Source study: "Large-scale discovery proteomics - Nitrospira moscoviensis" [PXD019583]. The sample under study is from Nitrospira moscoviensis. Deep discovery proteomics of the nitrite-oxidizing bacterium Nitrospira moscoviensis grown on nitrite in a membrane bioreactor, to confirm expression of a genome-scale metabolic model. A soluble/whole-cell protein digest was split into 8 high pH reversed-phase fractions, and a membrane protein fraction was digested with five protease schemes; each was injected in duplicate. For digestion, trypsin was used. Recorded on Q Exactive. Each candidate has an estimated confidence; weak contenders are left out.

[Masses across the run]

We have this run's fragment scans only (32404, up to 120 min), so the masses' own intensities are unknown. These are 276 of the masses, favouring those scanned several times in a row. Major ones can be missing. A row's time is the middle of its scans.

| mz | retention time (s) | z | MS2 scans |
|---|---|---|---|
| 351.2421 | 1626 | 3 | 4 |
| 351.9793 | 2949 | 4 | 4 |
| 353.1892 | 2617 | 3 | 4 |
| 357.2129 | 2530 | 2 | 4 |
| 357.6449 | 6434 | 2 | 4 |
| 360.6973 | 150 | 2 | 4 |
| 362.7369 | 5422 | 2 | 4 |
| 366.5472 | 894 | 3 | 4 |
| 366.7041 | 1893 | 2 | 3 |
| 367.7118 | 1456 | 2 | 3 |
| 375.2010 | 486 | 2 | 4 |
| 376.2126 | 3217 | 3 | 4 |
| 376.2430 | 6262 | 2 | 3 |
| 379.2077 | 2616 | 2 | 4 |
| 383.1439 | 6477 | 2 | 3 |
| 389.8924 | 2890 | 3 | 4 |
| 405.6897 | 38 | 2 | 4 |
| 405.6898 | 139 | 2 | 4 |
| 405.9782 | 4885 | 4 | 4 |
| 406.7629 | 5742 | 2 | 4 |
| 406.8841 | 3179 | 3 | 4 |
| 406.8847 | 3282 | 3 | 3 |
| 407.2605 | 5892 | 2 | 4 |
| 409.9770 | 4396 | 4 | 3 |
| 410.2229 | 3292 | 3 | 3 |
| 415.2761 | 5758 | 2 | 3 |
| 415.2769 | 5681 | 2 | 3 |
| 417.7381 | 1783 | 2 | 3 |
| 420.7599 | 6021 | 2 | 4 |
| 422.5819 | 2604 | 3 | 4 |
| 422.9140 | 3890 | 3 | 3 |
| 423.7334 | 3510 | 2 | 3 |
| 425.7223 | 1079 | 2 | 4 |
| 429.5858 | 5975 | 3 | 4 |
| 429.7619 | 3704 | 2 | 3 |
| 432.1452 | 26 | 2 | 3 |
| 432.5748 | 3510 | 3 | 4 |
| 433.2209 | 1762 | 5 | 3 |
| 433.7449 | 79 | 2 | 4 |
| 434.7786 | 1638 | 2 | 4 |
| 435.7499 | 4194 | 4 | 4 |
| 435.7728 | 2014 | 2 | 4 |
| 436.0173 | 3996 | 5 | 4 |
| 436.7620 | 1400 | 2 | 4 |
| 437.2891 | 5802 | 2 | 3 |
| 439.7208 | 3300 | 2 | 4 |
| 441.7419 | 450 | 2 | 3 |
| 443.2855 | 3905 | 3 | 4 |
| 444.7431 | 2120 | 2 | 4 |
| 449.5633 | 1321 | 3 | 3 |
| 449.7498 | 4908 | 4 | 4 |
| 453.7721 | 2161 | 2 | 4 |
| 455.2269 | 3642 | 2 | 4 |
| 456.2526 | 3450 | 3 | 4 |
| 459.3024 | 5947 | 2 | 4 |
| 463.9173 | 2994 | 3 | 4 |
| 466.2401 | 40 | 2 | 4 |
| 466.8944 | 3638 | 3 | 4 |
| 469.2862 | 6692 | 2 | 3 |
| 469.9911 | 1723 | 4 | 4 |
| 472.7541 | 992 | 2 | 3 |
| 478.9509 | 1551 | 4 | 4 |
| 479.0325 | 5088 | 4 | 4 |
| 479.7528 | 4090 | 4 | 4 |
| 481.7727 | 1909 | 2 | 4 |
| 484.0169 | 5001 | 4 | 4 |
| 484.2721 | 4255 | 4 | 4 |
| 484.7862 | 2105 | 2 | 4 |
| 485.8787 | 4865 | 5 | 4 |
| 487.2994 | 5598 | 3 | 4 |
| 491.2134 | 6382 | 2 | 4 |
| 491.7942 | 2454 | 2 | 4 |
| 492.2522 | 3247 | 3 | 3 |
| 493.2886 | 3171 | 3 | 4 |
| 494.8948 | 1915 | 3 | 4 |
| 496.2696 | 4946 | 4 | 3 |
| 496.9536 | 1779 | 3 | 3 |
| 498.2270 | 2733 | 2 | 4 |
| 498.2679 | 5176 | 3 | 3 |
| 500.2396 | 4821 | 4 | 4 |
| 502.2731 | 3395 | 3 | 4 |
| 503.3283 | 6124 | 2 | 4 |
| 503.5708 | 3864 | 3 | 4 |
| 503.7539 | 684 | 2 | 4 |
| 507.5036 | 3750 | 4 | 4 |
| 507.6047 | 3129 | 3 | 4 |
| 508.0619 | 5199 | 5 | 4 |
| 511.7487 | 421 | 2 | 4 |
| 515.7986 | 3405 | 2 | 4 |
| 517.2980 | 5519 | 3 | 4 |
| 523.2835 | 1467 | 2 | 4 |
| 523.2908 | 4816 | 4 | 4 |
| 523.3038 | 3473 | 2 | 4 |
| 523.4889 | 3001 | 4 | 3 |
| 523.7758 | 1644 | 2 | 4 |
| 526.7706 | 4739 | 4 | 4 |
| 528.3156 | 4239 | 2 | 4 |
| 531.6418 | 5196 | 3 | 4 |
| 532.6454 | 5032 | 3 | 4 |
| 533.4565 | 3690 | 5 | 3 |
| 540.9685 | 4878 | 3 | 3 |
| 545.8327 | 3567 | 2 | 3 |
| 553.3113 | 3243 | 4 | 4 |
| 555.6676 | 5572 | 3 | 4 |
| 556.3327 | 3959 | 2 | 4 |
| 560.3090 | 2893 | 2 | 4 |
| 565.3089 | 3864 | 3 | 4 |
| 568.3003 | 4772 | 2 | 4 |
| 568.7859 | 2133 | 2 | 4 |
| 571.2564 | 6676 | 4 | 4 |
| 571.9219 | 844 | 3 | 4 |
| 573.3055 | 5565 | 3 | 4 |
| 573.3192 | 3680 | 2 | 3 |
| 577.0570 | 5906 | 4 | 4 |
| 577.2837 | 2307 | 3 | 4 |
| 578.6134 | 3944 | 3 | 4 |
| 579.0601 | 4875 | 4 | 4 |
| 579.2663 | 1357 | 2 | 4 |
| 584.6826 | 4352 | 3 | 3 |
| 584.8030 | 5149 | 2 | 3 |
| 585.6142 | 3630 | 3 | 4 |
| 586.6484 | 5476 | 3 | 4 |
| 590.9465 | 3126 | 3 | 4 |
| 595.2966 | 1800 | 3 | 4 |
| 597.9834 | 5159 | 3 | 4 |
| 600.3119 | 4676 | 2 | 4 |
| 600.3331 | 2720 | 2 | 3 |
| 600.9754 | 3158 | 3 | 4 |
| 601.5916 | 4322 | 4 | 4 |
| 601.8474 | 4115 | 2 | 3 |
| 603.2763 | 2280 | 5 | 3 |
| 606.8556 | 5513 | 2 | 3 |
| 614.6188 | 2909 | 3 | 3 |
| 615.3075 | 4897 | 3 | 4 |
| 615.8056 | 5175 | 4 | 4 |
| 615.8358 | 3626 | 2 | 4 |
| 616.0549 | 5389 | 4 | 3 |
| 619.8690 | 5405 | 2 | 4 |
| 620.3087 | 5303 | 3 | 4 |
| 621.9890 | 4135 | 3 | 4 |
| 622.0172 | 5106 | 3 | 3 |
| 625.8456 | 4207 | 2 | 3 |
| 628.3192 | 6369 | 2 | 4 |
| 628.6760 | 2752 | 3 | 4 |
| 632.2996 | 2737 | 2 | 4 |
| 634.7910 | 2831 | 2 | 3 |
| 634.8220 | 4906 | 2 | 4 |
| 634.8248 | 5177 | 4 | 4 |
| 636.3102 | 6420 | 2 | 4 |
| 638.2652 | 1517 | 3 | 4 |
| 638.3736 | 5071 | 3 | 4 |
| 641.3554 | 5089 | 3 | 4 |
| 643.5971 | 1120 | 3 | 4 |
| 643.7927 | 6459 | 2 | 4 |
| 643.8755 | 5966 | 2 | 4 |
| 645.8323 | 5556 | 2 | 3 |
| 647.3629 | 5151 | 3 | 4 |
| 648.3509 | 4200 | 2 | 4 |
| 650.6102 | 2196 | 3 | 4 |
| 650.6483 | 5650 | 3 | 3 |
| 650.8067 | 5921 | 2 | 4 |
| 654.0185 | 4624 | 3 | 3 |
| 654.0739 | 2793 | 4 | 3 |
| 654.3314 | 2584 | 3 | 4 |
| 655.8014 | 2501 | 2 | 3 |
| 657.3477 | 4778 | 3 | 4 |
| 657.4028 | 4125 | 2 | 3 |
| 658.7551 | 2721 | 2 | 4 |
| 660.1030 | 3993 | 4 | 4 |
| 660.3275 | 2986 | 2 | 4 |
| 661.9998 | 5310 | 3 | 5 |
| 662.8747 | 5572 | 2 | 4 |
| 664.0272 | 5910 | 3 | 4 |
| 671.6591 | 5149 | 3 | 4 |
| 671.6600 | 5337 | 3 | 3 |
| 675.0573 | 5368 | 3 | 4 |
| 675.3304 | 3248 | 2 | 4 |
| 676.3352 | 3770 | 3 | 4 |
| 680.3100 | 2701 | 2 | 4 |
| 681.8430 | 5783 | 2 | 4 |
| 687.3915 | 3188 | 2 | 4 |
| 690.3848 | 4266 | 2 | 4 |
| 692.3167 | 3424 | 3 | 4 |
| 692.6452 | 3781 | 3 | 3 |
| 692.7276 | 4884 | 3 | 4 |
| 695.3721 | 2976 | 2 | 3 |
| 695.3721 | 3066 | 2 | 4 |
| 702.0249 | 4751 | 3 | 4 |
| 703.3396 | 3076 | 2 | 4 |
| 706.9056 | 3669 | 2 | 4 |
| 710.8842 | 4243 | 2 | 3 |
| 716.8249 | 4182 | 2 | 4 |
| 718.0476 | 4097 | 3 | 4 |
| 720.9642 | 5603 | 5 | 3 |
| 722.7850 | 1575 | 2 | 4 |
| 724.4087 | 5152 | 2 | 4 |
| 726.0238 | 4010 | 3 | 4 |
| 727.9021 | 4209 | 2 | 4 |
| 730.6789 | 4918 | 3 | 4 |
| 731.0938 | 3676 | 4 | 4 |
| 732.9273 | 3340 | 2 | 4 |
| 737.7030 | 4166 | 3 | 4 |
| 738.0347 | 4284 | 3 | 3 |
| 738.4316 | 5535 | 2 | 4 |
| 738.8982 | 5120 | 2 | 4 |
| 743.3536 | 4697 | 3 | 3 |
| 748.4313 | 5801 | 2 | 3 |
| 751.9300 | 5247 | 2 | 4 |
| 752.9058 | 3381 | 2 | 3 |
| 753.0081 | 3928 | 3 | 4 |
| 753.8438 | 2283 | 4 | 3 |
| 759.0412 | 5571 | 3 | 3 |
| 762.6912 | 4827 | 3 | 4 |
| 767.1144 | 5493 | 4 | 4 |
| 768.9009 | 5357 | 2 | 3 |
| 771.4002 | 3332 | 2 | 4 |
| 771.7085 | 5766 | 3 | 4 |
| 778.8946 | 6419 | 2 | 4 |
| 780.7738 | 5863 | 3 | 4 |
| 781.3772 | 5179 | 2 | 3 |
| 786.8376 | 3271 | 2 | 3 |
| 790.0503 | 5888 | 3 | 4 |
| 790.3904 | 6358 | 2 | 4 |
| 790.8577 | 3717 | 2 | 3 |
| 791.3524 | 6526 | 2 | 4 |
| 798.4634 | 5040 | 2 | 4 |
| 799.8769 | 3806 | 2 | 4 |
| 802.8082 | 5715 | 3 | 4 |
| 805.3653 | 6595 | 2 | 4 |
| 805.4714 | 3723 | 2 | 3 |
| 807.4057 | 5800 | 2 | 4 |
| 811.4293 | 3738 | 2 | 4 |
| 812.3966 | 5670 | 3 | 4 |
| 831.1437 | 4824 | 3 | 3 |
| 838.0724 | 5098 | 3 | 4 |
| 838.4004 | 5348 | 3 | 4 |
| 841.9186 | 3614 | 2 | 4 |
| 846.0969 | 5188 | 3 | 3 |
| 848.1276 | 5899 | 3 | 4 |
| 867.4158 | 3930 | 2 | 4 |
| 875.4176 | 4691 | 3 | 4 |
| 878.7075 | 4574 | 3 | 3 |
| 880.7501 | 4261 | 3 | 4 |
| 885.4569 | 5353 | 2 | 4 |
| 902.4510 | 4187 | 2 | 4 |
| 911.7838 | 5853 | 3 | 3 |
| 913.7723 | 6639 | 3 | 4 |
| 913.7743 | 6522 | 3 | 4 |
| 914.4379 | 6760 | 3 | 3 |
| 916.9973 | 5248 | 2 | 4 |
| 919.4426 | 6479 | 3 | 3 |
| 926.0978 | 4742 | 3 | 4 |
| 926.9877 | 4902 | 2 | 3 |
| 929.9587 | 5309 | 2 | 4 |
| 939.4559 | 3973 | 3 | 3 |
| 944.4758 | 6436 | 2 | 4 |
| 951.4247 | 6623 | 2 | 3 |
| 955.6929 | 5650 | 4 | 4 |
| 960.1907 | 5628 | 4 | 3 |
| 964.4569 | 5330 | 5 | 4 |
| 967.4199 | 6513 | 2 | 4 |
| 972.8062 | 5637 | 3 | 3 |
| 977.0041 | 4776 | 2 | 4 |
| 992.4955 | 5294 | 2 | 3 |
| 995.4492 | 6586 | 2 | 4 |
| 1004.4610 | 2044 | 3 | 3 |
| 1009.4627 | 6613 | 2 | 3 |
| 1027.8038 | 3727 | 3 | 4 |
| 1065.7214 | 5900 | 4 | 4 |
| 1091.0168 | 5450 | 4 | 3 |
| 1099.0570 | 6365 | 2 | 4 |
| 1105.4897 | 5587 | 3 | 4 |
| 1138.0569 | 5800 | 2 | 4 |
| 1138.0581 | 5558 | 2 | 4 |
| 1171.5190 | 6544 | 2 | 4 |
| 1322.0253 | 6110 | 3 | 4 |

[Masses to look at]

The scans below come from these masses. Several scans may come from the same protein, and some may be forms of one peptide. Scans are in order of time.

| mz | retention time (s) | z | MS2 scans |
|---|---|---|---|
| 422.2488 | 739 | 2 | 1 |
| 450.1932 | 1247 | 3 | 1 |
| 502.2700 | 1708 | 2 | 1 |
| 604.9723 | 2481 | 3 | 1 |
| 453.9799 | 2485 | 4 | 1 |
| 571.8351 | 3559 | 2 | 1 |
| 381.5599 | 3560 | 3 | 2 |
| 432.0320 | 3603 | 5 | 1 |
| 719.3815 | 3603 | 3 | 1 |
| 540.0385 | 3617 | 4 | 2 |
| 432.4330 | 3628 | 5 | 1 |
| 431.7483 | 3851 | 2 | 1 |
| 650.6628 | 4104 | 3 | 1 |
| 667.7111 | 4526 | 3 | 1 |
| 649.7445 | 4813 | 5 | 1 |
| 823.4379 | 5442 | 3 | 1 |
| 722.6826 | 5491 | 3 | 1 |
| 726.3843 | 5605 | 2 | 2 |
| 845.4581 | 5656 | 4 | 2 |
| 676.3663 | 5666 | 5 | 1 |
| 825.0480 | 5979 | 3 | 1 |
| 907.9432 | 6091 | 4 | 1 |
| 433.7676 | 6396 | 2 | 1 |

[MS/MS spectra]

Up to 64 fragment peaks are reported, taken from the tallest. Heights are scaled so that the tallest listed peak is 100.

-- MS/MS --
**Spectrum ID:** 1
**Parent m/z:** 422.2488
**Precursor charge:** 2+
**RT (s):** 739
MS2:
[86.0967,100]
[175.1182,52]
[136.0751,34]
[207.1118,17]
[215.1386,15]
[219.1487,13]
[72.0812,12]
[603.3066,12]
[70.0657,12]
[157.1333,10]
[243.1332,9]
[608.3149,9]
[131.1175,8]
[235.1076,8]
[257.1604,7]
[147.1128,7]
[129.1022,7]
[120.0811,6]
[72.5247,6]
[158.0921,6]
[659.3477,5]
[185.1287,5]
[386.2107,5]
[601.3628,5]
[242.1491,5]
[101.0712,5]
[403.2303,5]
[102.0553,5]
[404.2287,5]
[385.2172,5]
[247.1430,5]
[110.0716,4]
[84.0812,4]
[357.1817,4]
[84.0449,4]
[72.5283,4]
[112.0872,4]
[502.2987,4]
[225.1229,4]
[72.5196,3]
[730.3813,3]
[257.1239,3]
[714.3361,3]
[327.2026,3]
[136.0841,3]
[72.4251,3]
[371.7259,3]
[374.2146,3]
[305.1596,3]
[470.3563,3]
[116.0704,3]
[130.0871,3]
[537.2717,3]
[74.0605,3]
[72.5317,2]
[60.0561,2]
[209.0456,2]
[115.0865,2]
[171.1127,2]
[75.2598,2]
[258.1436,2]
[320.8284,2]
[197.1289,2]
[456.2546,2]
Match: LEVVQQK
Estimated probability: 95%
Labelled peaks: 72.0812 -> imm V | 84.0449 -> imm E-H2O | 84.0812 -> imm K-NH3 | 86.0967 -> imm L/I | 101.0712 -> imm Q | 102.0553 -> imm E | 129.1022 -> y1-H2O | 130.0871 -> y1-NH3 | 147.1128 -> y1 | 215.1386 -> a2 | 225.1229 -> b2-H2O | 243.1332 -> b2 | 257.1604 -> y2-H2O | 258.1436 -> y2-NH3 | 327.2026 -> int VVQ | 385.2172 -> y3-H2O | 403.2303 -> y3 | 502.2987 -> y4 | 601.3628 -> y5

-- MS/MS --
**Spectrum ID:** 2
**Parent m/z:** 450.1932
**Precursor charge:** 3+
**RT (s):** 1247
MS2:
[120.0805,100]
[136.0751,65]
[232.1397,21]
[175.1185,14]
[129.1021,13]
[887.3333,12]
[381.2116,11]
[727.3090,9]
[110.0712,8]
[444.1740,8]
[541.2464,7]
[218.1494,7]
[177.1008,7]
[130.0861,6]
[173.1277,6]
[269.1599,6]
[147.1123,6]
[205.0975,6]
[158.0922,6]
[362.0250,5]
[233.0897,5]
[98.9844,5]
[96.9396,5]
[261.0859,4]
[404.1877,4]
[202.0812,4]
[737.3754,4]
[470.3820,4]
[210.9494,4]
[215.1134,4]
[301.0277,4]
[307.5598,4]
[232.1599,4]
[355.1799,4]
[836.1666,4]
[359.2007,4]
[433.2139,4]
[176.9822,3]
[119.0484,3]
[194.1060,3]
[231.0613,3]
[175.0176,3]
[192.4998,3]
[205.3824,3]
Match: FGGSIC(+57.02)GEHGDGR
Estimated probability: 99%
Labelled peaks: 110.0712 -> imm H | 120.0805 -> imm F | 158.0922 -> y1-NH3 | 175.1185 -> y1 | 177.1008 -> a2 | 202.0812 -> int GGS | 205.0975 -> b2 | 215.1134 -> y2-NH3 | 232.1397 -> y2 | 404.1877 -> y4 | 444.1740 -> y8++ | 541.2464 -> y5 | 727.3090 -> y7 | 887.3333 -> y8

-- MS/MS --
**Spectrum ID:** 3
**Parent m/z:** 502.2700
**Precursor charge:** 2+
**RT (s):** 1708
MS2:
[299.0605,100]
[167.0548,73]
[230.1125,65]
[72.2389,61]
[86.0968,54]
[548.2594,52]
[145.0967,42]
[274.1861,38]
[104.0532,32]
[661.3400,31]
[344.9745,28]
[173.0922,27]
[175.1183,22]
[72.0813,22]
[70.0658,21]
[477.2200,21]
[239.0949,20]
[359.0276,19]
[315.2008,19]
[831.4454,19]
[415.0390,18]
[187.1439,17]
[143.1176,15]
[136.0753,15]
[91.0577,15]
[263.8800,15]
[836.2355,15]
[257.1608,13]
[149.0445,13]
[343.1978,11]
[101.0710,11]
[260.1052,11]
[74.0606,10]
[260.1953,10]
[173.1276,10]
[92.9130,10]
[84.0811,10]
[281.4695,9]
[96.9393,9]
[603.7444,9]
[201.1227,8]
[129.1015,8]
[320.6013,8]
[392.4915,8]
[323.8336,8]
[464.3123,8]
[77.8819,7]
Match: TAGLIAAAC(+57.02)R
Estimated probability: 99%
Labelled peaks: 74.0606 -> a1 | 86.0968 -> imm L/I | 145.0967 -> a2 | 173.0922 -> b2 | 175.1183 -> y1 | 230.1125 -> b3 | 315.2008 -> a4 | 343.1978 -> b4 | 477.2200 -> y4 | 548.2594 -> y5 | 661.3400 -> y6 | 831.4454 -> y8

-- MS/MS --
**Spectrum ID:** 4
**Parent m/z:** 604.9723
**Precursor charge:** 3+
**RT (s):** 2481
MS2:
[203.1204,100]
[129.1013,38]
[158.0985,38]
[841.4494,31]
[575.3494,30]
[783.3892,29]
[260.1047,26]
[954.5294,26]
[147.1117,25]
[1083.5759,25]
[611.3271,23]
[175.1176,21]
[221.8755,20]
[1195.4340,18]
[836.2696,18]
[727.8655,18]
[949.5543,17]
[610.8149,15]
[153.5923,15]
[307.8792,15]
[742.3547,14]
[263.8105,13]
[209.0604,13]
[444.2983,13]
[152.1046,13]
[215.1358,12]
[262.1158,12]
Match: MVQAYHEIHETVLSR
Estimated probability: 99%
Labelled peaks: 175.1176 -> y1 | 203.1204 -> a2 | 575.3494 -> y5 | 610.8149 -> y10++ | 727.8655 -> y12++ | 783.3892 -> y13-NH3++ | 841.4494 -> y7 | 954.5294 -> y8 | 1083.5759 -> y9

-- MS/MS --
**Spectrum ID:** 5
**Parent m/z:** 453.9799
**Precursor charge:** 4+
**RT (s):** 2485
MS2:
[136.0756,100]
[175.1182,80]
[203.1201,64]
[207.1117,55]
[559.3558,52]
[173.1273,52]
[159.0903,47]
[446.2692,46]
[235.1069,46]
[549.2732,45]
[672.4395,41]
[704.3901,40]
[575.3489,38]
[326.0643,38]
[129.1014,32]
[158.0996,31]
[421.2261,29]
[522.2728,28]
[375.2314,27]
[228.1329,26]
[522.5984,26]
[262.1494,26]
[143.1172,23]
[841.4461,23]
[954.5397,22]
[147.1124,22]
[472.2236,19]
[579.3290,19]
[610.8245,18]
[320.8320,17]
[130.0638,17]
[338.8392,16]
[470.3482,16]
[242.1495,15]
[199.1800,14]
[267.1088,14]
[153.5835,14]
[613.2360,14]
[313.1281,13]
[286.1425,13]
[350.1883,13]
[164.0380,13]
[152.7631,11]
The same neutral mass as scan 4, at another charge and at about the same time. The peaks in common include that scan's y1, y5, y7, y8 and y10++.
Match: MVQAYHEIHETVLSR
Estimated probability: 99%
Labelled peaks: 136.0756 -> imm Y | 175.1182 -> y1 | 203.1201 -> a2 | 262.1494 -> y2 | 375.2314 -> y3 | 421.2261 -> y7++ | 575.3489 -> y5 | 610.8245 -> y10++ | 704.3901 -> y6 | 841.4461 -> y7 | 954.5397 -> y8

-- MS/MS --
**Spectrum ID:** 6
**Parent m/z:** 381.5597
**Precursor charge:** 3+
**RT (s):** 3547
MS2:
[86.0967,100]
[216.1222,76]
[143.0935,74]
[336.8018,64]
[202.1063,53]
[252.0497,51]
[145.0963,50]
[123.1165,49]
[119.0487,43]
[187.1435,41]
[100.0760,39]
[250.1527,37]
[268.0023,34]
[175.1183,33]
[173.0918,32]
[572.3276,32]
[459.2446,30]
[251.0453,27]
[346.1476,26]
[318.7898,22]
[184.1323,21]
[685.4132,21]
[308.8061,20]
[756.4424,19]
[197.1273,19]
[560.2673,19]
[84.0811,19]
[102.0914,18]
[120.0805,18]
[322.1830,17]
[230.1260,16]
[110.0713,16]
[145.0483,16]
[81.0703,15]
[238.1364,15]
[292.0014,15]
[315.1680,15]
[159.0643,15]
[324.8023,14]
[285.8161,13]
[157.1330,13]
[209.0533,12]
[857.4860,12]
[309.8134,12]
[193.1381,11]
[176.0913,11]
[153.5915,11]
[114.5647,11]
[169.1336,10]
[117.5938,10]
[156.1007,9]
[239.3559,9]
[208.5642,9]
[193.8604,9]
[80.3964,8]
Match: ATLTALIHFR
Estimated probability: 99%
Labelled peaks: 86.0967 -> imm L/I | 110.0713 -> imm H | 120.0805 -> imm F | 145.0963 -> a2 | 173.0918 -> b2 | 175.1183 -> y1 | 230.1260 -> y3++ | 322.1830 -> y2 | 459.2446 -> y3 | 572.3276 -> y4 | 685.4132 -> y5 | 756.4424 -> y6 | 857.4860 -> y7

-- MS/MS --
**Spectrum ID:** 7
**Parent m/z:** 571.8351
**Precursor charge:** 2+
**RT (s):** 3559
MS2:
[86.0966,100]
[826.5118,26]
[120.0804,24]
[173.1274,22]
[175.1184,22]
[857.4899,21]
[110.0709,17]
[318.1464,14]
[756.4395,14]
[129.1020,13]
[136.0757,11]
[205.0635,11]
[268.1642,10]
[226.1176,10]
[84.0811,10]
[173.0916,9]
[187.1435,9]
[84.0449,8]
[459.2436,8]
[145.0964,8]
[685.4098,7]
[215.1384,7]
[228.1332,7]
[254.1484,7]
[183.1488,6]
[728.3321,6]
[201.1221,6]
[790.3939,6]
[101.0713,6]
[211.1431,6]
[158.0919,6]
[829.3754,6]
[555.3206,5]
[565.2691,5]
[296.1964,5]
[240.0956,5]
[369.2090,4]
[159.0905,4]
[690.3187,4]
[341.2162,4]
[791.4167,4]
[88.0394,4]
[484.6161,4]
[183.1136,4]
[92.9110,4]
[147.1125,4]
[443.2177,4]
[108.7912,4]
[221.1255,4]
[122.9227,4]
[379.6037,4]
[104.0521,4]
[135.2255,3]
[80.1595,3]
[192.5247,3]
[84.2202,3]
The same neutral mass as scan 6, in a different charge state and at about the same time. The peaks in common include scan 6's b2, y1, y3, y5, y6 and y7.
Match: ATLTALIHFR
Estimated probability: 99%
Labelled peaks: 86.0966 -> imm L/I | 110.0709 -> imm H | 120.0804 -> imm F | 145.0964 -> a2 | 158.0919 -> y1-NH3 | 173.0916 -> b2 | 175.1184 -> y1 | 187.1435 -> int TL-CO | 215.1384 -> int TL | 268.1642 -> b3-H2O | 369.2090 -> b4-H2O | 459.2436 -> y3 | 685.4098 -> y5 | 756.4395 -> y6 | 857.4899 -> y7

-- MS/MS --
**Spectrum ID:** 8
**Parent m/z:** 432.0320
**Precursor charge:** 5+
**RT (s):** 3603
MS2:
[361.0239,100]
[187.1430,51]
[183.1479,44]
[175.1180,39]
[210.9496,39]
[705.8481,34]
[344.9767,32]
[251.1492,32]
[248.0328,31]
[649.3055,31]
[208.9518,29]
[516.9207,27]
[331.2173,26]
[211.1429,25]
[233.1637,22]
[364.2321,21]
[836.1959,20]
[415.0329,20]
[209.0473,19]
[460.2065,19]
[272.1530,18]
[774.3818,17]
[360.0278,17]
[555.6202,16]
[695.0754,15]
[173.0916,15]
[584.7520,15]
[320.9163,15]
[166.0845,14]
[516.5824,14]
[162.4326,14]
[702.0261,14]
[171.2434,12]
Match: ATLPLLHLLQHC(+57.02)SEPDRR
Estimated probability: 90%
Labelled peaks: 173.0916 -> b2 | 175.1180 -> y1 | 272.1530 -> y4++ | 331.2173 -> y2 | 364.2321 -> int LLH | 460.2065 -> y7++ | 516.5824 -> y12+++ | 649.3055 -> y10++ | 705.8481 -> y11++ | 774.3818 -> y12++

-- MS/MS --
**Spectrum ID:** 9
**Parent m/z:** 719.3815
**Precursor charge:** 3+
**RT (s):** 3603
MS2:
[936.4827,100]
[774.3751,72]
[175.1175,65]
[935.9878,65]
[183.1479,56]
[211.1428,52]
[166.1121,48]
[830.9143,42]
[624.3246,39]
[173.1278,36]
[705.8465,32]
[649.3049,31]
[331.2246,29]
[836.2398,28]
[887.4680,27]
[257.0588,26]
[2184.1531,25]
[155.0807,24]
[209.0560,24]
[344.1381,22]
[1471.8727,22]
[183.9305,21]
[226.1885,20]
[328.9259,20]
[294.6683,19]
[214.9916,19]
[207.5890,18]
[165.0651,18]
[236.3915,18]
The same neutral mass as scan 8, in a different charge state and at about the same time. Shared peaks include that scan's y1, y2, y10++, y11++ and y12++.
Match: ATLPLLHLLQHC(+57.02)SEPDRR
Estimated probability: 90%
Labelled peaks: 155.0807 -> b2-H2O | 166.1121 -> y2++ | 175.1175 -> y1 | 183.1479 -> int LP-CO | 211.1428 -> int LP | 331.2246 -> y2 | 624.3246 -> y15+++ | 649.3049 -> y10++ | 705.8465 -> y11++ | 774.3751 -> y12++ | 830.9143 -> y13++ | 887.4680 -> y14++ | 935.9878 -> y15++ | 936.4827 -> y15++ M+1

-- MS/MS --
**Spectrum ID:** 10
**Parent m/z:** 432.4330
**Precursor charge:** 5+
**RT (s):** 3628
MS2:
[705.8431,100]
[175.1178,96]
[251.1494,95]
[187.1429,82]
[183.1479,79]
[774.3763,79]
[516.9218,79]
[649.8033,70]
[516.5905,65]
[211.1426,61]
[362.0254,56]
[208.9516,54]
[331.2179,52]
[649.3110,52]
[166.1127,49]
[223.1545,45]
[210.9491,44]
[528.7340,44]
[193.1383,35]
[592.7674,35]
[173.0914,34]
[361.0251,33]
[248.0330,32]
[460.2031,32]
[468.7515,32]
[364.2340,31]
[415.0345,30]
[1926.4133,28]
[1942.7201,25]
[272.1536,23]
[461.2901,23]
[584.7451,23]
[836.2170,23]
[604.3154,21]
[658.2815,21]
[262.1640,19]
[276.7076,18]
Match: ATLPLLHLLQHC(+57.02)SEPDRR at M+2
Estimated probability: 99%
Labelled peaks: 166.1127 -> y2++ | 173.0914 -> b2 | 175.1178 -> y1 | 272.1536 -> y4++ | 331.2179 -> y2 | 364.2340 -> int LLH | 460.2031 -> y7++ | 516.5905 -> y12+++ | 516.9218 -> y12+++ M+1 | 528.7340 -> y8++ | 592.7674 -> y9++ | 649.3110 -> y10++ | 705.8431 -> y11++ | 774.3763 -> y12++

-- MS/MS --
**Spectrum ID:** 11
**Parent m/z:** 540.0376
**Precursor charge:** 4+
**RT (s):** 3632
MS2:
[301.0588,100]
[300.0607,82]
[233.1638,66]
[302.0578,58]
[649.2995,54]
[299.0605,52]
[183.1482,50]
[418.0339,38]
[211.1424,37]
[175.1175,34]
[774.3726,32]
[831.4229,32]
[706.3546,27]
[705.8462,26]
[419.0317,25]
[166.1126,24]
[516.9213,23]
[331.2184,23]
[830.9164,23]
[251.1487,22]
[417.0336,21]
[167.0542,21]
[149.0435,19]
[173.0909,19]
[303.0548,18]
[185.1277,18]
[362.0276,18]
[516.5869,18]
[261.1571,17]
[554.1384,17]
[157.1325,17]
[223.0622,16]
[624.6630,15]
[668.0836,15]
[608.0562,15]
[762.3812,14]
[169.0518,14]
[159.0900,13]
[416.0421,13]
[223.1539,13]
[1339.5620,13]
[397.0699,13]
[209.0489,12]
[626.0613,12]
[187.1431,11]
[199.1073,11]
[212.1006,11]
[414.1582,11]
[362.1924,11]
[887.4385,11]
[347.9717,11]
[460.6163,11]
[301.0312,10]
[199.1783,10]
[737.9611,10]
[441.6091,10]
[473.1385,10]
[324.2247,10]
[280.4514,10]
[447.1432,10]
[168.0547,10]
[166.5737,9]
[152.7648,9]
Match: ATLPLLHLLQHC(+57.02)SEPDRR at M+1
Estimated probability: 90%
Labelled peaks: 166.1126 -> y2++ | 173.0909 -> b2 | 175.1175 -> y1 | 331.2184 -> y2 | 516.5869 -> y12+++ | 516.9213 -> y12+++ M+1 | 649.2995 -> y10++ | 705.8462 -> y11++ | 774.3726 -> y12++ | 830.9164 -> y13++ | 831.4229 -> y13++ M+1

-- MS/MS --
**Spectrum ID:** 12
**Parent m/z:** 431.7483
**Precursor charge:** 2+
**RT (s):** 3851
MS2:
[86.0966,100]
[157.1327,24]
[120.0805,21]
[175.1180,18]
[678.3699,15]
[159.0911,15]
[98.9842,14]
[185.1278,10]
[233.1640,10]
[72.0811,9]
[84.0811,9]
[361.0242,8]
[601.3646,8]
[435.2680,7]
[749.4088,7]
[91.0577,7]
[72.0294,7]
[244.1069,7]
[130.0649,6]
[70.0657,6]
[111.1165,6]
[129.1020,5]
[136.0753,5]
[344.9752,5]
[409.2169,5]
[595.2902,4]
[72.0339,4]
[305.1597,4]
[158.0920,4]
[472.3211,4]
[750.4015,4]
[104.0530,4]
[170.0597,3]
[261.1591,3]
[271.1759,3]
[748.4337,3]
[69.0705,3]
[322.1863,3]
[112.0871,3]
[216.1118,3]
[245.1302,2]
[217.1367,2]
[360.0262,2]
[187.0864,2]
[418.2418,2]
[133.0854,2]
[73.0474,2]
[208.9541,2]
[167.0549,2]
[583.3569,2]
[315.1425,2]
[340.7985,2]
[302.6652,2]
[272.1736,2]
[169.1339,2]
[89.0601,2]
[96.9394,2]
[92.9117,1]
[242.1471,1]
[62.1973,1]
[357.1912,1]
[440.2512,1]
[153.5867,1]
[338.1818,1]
Match: LAGWIFR
Estimated probability: 99%
Labelled peaks: 86.0966 -> imm L/I | 112.0871 -> imm R-NH3 | 120.0805 -> imm F | 157.1327 -> a2 | 158.0920 -> y1-NH3 | 159.0911 -> imm W | 175.1180 -> y1 | 185.1278 -> b2 | 216.1118 -> int GW-CO | 233.1640 -> int IF-CO | 242.1471 -> b3 | 244.1069 -> int GW | 261.1591 -> int IF | 302.6652 -> y4-NH3++ | 305.1597 -> y2-NH3 | 315.1425 -> int AGW | 322.1863 -> y2 | 357.1912 -> int GWI | 418.2418 -> y3-NH3 | 435.2680 -> y3 | 678.3699 -> y5 | 749.4088 -> y6

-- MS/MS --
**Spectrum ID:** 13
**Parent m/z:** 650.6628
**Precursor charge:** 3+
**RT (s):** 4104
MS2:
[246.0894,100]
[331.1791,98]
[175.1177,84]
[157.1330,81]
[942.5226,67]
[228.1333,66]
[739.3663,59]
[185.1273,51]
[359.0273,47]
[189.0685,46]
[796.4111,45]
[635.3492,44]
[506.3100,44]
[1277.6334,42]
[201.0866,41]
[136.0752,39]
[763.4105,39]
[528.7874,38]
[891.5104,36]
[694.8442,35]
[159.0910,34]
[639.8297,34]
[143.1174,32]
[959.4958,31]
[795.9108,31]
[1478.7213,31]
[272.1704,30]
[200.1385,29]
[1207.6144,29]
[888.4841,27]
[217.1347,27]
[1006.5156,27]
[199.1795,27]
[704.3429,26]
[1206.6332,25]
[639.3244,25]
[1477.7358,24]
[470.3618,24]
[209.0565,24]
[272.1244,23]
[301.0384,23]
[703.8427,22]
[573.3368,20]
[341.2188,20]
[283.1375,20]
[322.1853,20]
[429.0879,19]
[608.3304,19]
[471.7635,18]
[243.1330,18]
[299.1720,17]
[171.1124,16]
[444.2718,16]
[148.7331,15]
Match: MGGIIAEAAEDKQEALFR at M+1
Estimated probability: 99%
Labelled peaks: 175.1177 -> y1 | 189.0685 -> b2 | 228.1333 -> int GGI | 246.0894 -> b3 | 272.1244 -> int AEA | 322.1853 -> y2 | 341.2188 -> int GGII | 506.3100 -> y4 | 635.3492 -> y5 | 639.3244 -> y11++ | 639.8297 -> y11++ M+1 | 694.8442 -> y12-H2O++ | 703.8427 -> y12++ | 704.3429 -> y12++ M+1 | 739.3663 -> y13++ | 763.4105 -> y6 | 795.9108 -> y14++ | 796.4111 -> b9-H2O | 891.5104 -> y7 | 1006.5156 -> y8 | 1206.6332 -> y10 | 1277.6334 -> y11 | 1477.7358 -> y13

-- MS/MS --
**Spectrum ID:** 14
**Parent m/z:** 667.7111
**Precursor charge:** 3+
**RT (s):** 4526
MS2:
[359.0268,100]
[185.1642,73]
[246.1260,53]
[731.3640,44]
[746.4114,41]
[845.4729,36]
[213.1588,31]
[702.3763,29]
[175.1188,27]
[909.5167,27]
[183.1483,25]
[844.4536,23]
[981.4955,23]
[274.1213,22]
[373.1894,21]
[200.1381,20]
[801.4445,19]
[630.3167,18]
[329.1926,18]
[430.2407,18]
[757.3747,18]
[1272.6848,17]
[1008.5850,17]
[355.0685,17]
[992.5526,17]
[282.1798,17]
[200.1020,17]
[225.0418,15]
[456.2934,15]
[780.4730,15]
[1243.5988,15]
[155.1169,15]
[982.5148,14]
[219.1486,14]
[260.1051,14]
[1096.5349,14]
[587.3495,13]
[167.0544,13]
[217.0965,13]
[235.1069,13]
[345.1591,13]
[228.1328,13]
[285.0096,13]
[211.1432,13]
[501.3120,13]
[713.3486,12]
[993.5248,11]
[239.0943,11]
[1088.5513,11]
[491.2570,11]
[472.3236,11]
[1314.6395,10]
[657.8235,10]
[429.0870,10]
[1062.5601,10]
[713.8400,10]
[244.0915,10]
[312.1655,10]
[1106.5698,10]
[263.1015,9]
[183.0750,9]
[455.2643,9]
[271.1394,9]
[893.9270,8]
Match: FDPLKKPINFVDDVVVR
Estimated probability: 90%
Labelled peaks: 175.1188 -> y1 | 235.1069 -> a2 | 263.1015 -> b2 | 472.3236 -> y4 | 587.3495 -> y5 | 702.3763 -> y6 | 801.4445 -> y7 | 1062.5601 -> y9 | 1272.6848 -> y11
Likely co-fragmented peptide: IVC(+57.02)IAQAFDHLTAETPGR/3 at m/z 667.00, with 213.1588 -> b2 | 329.1926 -> y3 | 373.1894 -> b3 | 430.2407 -> y4 | 630.3167 -> y6 | 731.3640 -> y7 | 844.4536 -> y8 | 1096.5349 -> y10 | 1243.5988 -> y11 | 1314.6395 -> y12

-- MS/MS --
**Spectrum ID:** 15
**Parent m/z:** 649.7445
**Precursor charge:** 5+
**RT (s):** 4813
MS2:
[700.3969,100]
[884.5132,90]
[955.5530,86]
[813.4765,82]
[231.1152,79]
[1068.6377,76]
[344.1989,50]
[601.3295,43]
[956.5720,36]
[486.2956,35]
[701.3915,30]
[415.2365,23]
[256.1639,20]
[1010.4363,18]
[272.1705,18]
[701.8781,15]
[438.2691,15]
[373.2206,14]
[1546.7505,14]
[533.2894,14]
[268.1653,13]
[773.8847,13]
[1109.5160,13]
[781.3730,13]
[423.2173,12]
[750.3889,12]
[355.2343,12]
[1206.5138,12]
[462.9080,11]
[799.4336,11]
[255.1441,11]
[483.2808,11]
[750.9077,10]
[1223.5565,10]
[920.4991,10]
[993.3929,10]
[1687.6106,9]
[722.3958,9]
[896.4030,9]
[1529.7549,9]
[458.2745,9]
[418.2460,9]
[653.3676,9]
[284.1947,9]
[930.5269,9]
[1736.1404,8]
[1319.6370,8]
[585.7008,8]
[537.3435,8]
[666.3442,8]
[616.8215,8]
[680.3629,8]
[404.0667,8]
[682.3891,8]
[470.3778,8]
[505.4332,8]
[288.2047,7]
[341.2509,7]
Match: VPVAIFGHIGNGNAHIVPLLNVNDDKDFEK at M+2
Estimated probability: 85%
Labelled peaks: 423.2173 -> y3 | 533.2894 -> b16+++ | 666.3442 -> y5 | 773.8847 -> y13++ | 781.3730 -> y6 | 799.4336 -> b16++ | 896.4030 -> y7 | 1010.4363 -> y8 | 1109.5160 -> y9 | 1206.5138 -> y10-NH3 | 1223.5565 -> y10 | 1319.6370 -> y11-NH3 | 1529.7549 -> y13-NH3 | 1546.7505 -> y13

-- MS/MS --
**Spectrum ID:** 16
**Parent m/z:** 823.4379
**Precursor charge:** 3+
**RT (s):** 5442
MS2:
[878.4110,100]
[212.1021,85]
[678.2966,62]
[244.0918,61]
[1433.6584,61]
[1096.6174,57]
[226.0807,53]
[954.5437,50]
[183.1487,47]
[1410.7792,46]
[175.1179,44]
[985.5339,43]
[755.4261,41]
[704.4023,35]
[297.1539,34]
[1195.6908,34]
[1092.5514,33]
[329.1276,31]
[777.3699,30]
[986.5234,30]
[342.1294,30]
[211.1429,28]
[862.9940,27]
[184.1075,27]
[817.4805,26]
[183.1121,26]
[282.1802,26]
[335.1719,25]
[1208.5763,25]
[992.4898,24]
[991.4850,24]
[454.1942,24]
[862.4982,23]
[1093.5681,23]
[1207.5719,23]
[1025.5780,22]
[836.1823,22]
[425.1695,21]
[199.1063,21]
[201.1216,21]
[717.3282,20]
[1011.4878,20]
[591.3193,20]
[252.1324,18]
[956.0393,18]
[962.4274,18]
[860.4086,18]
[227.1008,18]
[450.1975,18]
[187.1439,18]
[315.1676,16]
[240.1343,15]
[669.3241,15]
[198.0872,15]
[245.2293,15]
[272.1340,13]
Match: ENLDSSVTLVNTVAAHILSSGGKR
Estimated probability: 99%
Labelled peaks: 175.1179 -> y1 | 226.0807 -> b2-H2O | 244.0918 -> b2 | 297.1539 -> int VNT-H2O | 315.1676 -> int VNT | 454.1942 -> b4-H2O | 591.3193 -> y6 | 704.4023 -> y7 | 755.4261 -> y15++ | 817.4805 -> y8 | 862.4982 -> y17++ | 862.9940 -> y17++ M+1 | 954.5437 -> y9 | 1025.5780 -> y10 | 1096.6174 -> y11 | 1195.6908 -> y12 | 1410.7792 -> y14

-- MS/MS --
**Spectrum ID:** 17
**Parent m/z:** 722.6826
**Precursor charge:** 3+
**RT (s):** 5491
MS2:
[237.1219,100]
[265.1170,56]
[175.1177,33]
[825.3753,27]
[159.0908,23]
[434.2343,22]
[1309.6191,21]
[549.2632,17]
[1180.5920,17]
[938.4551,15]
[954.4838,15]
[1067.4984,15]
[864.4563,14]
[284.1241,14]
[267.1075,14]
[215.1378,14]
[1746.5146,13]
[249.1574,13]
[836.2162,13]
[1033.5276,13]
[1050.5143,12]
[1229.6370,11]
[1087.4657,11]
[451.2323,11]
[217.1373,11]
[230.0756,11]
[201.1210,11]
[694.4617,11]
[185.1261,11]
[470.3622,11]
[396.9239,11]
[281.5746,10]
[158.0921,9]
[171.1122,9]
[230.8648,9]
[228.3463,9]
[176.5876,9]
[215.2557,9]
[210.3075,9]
Match: TYIAAAQHELELFEDSTAR at M+1
Estimated probability: 75%
Not ruled out: TYIAAAQ(+0.98)HELELFEDSTAR (confidence 25%)
Deamidation and a 13C precursor both add about 1 Da.
Labelled peaks for the leading candidate: 158.0921 -> y1-NH3 | 175.1177 -> y1 | 185.1261 -> int IA | 237.1219 -> a2 | 265.1170 -> b2 | 267.1075 -> int HE | 434.2343 -> y4 | 549.2632 -> y5 | 825.3753 -> y7 | 938.4551 -> y8 | 1067.4984 -> y9 | 1180.5920 -> y10 | 1309.6191 -> y11

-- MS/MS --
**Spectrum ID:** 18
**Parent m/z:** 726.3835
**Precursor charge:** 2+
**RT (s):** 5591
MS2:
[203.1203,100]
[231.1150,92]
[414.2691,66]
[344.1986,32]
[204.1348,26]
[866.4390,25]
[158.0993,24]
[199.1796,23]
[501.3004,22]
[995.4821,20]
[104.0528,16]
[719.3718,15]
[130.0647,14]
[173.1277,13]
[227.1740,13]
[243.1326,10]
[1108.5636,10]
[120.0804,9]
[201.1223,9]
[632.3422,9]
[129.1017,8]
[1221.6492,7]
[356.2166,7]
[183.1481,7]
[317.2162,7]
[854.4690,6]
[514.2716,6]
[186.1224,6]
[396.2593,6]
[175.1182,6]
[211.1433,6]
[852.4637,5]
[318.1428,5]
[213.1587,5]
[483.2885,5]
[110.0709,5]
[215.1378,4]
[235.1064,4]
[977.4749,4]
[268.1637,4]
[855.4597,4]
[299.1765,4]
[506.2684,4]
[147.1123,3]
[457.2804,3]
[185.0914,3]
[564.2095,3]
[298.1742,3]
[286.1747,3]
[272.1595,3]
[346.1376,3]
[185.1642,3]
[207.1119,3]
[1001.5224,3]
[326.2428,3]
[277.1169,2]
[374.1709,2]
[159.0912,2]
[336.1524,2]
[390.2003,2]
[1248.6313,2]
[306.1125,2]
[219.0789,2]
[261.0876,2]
Match: MVLLEFSMSPLGK
Estimated probability: 99%
Labelled peaks: 104.0528 -> imm M | 120.0804 -> imm F | 129.1017 -> y1-H2O | 147.1123 -> y1 | 183.1481 -> int PL-CO | 185.0914 -> int SP | 185.1642 -> int VL-CO | 186.1224 -> y2-H2O | 199.1796 -> int LL-CO | 203.1203 -> a2 | 204.1348 -> y2 | 207.1119 -> int FS-CO | 211.1433 -> int PL | 213.1587 -> int VL | 215.1378 -> int LE-CO | 219.0789 -> int SM | 227.1740 -> int LL | 231.1150 -> b2 | 235.1064 -> int FS | 243.1326 -> int LE | 268.1637 -> int PLG | 277.1169 -> int EF | 298.1742 -> int SPL | 306.1125 -> int SMS | 317.2162 -> y3 | 326.2428 -> int VLL | 344.1986 -> b3 | 356.2166 -> int LLE | 390.2003 -> int LEF | 396.2593 -> y4-H2O | 414.2691 -> y4 | 457.2804 -> b4 | 483.2885 -> y5-H2O | 501.3004 -> y5 | 632.3422 -> y6 | 719.3718 -> y7 | 866.4390 -> y8 | 977.4749 -> y9-H2O | 995.4821 -> y9 | 1108.5636 -> y10 | 1221.6492 -> y11 | 1248.6313 -> b11

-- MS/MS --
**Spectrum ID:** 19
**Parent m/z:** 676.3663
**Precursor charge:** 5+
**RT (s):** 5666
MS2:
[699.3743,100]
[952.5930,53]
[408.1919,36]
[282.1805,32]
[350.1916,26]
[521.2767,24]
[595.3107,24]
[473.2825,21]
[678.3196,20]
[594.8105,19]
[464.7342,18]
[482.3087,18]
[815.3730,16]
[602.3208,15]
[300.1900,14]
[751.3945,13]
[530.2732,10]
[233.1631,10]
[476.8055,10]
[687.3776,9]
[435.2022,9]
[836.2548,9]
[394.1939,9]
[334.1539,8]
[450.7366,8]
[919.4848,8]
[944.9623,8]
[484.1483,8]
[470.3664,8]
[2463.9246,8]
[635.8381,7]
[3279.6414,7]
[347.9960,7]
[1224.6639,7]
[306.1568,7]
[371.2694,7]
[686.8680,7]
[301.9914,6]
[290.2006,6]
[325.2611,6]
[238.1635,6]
Match: HGPVATDHILFIAAGAFHVAKPSDLIPELQGR
Estimated probability: 90%
Labelled peaks: 350.1916 -> y6++ | 408.1919 -> b8++ | 464.7342 -> b9++ | 473.2825 -> y4 | 521.2767 -> b10++ | 594.8105 -> b11++ | 595.3107 -> b11++ M+1 | 602.3208 -> y5 | 678.3196 -> b7 | 686.8680 -> b13++ | 699.3743 -> y6 | 815.3730 -> b8 | 919.4848 -> b18-H2O++ | 1224.6639 -> y11

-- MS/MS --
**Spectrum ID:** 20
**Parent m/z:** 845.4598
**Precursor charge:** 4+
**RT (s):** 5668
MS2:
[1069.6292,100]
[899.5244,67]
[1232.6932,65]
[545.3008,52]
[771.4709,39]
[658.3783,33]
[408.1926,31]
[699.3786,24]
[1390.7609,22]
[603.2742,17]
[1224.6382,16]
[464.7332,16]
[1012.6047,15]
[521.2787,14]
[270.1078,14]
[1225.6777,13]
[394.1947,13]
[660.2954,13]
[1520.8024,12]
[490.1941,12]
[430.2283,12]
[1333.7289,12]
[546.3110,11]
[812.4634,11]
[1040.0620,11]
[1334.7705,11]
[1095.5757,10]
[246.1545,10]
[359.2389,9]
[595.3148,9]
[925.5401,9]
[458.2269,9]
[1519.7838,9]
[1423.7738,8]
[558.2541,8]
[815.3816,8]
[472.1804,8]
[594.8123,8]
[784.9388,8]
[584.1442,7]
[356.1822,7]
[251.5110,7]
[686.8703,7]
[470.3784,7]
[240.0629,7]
Match: HGPVATDHILFIAAGAFHVAKPSDLIPELQGR at M+1
Estimated probability: 90%
Labelled peaks: 408.1926 -> b8++ | 464.7332 -> b9++ | 521.2787 -> b10++ | 594.8123 -> b11++ | 595.3148 -> b11++ M+1 | 686.8703 -> b13++ | 699.3786 -> y6 | 812.4634 -> y7 | 815.3816 -> b8 | 925.5401 -> y8 | 1224.6382 -> y11 | 1225.6777 -> y23++ | 1423.7738 -> y13

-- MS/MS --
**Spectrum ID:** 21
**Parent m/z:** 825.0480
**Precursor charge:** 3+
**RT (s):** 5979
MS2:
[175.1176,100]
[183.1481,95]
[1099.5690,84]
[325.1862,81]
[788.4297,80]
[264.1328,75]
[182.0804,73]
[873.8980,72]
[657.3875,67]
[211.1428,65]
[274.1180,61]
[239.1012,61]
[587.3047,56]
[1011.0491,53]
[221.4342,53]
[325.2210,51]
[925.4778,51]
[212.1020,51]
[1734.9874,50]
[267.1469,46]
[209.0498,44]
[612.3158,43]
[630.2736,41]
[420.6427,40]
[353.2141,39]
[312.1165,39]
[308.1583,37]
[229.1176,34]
Match: no peptide assigned

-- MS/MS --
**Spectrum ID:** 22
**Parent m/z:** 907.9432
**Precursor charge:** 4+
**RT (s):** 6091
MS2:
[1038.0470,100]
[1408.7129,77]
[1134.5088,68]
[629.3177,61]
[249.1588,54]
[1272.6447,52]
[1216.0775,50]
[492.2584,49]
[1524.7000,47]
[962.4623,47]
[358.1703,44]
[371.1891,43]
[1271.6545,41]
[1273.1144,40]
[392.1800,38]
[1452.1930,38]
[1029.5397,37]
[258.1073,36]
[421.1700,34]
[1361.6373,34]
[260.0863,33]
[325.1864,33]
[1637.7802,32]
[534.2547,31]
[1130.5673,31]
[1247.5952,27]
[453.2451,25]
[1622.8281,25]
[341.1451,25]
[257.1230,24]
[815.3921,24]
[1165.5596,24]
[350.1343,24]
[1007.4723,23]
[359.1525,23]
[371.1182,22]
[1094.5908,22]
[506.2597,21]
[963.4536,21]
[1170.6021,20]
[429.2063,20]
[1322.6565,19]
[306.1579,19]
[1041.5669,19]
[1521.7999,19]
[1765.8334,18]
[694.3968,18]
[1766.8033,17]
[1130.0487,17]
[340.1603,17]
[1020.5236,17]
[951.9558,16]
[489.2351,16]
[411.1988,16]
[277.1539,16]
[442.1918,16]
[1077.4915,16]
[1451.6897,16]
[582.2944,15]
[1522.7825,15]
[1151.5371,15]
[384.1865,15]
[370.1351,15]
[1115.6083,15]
Match: TGAQAGLQSGDVITALDQHQIYNLGDFWHSVMR
Estimated probability: 99%
Labelled peaks: 249.1588 -> int IY-CO | 257.1230 -> int GAQ | 260.0863 -> int SGD | 277.1539 -> int IY | 306.1579 -> y2 | 340.1603 -> b4-H2O | 341.1451 -> b4-NH3 | 358.1703 -> b4 | 359.1525 -> int SGDV | 411.1988 -> b5-H2O | 429.2063 -> b5 | 492.2584 -> y4 | 629.3177 -> y5 | 815.3921 -> y6 | 951.9558 -> y15++ | 962.4623 -> y7 | 1007.4723 -> y16-NH3++ | 1077.4915 -> y8 | 1130.0487 -> y18++ | 1134.5088 -> y9 | 1165.5596 -> y19++ | 1216.0775 -> y20++ | 1247.5952 -> y10 | 1361.6373 -> y11 | 1451.6897 -> y25++ | 1452.1930 -> y25++ M+1 | 1524.7000 -> y12 | 1637.7802 -> y13 | 1765.8334 -> y14

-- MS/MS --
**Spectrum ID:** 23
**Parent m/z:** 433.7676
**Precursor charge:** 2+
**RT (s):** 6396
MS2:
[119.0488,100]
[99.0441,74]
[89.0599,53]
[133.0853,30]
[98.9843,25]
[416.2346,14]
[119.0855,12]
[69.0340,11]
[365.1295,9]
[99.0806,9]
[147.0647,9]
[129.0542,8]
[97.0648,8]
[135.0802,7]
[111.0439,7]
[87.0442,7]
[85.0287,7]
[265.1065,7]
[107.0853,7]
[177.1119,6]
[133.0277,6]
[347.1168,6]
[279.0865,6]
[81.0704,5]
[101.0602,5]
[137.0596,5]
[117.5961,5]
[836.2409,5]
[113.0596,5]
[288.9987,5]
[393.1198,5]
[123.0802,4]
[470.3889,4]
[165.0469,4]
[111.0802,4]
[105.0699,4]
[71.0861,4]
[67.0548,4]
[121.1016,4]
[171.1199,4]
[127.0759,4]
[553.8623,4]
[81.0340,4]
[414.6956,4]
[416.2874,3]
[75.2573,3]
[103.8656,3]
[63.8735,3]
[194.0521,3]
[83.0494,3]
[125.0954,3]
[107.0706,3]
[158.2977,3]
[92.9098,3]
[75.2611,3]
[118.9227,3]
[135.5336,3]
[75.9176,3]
Match: unidentified

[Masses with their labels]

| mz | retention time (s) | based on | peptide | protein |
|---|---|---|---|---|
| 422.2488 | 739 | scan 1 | LEVVQQK | hslU |
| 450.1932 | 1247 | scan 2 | FGGSIC(+57.02)GEHGDGR | D-lactate dehydrogenase (cytochrome) (A0A0K2GBE0) |
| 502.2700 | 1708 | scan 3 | TAGLIAAAC(+57.02)R | ispB |
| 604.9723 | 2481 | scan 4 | MVQAYHEIHETVLSR | D-lactate dehydrogenase (cytochrome) (A0A0K2GBE0) |
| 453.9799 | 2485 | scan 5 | MVQAYHEIHETVLSR | D-lactate dehydrogenase (cytochrome) (A0A0K2GBE0) |
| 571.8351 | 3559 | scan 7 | ATLTALIHFR | D-lactate dehydrogenase (cytochrome) (A0A0K2GBE0) |
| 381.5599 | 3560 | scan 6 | ATLTALIHFR | D-lactate dehydrogenase (cytochrome) (A0A0K2GBE0) |
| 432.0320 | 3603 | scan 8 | ATLPLLHLLQHC(+57.02)SEPDRR | ispB |
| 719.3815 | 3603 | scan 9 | ATLPLLHLLQHC(+57.02)SEPDRR | ispB |
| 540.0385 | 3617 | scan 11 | ATLPLLHLLQHC(+57.02)SEPDRR at M+1 | ispB |
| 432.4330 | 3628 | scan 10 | ATLPLLHLLQHC(+57.02)SEPDRR at M+2 | ispB |
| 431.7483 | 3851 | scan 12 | LAGWIFR | D-lactate dehydrogenase (cytochrome) (A0A0K2GBE0) |
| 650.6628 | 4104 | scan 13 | MGGIIAEAAEDKQEALFR at M+1 | ispB |
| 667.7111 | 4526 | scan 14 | FDPLKKPINFVDDVVVR | D-lactate dehydrogenase (cytochrome) (A0A0K2GBE0) |
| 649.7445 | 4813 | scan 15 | VPVAIFGHIGNGNAHIVPLLNVNDDKDFEK at M+2 | D-lactate dehydrogenase (cytochrome) (A0A0K2GBE0) |
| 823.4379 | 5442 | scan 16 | ENLDSSVTLVNTVAAHILSSGGKR | ispB |
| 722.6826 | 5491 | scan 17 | TYIAAAQHELELFEDSTAR at M+1 (uncertain) | ispB |
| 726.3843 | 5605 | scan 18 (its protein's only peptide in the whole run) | MVLLEFSMSPLGK | Thiamine-binding protein domain-containing protein (A0A0K2GB19) (rests on one peptide) |
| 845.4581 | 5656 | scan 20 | HGPVATDHILFIAAGAFHVAKPSDLIPELQGR at M+1 | hslU |
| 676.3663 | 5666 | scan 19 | HGPVATDHILFIAAGAFHVAKPSDLIPELQGR | hslU |
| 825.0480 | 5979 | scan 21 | unlabelled | - |
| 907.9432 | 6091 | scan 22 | TGAQAGLQSGDVITALDQHQIYNLGDFWHSVMR | Trypsin-like serine peptidase, S1C (A0A0K2G7G1) |
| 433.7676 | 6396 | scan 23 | unlabelled | - |

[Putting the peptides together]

- Scans 1, 19 and 20: 2 peptides of ATP-dependent protease ATPase subunit HslU (hslU, A0A0K2G716). These scans cover residues 128-134 and 316-347 of its 465 residues.
- Scans 2, 4, 5, 6, 7, 12, 14 and 15: 6 peptides of D-lactate dehydrogenase (cytochrome) (NITMOv2_1866, A0A0K2GBE0). These scans cover residues 294-303, 408-424, 444-501 and 634-640 of its 965 residues.
- Scans 3, 8, 9, 10, 11, 13, 16 and 17: 5 peptides of Octaprenyl-diphosphate synthase (ispB, A0A0K2GGN4). These scans cover residues 33-56, 181-208, 246-263 and 301-319 of its 334 residues.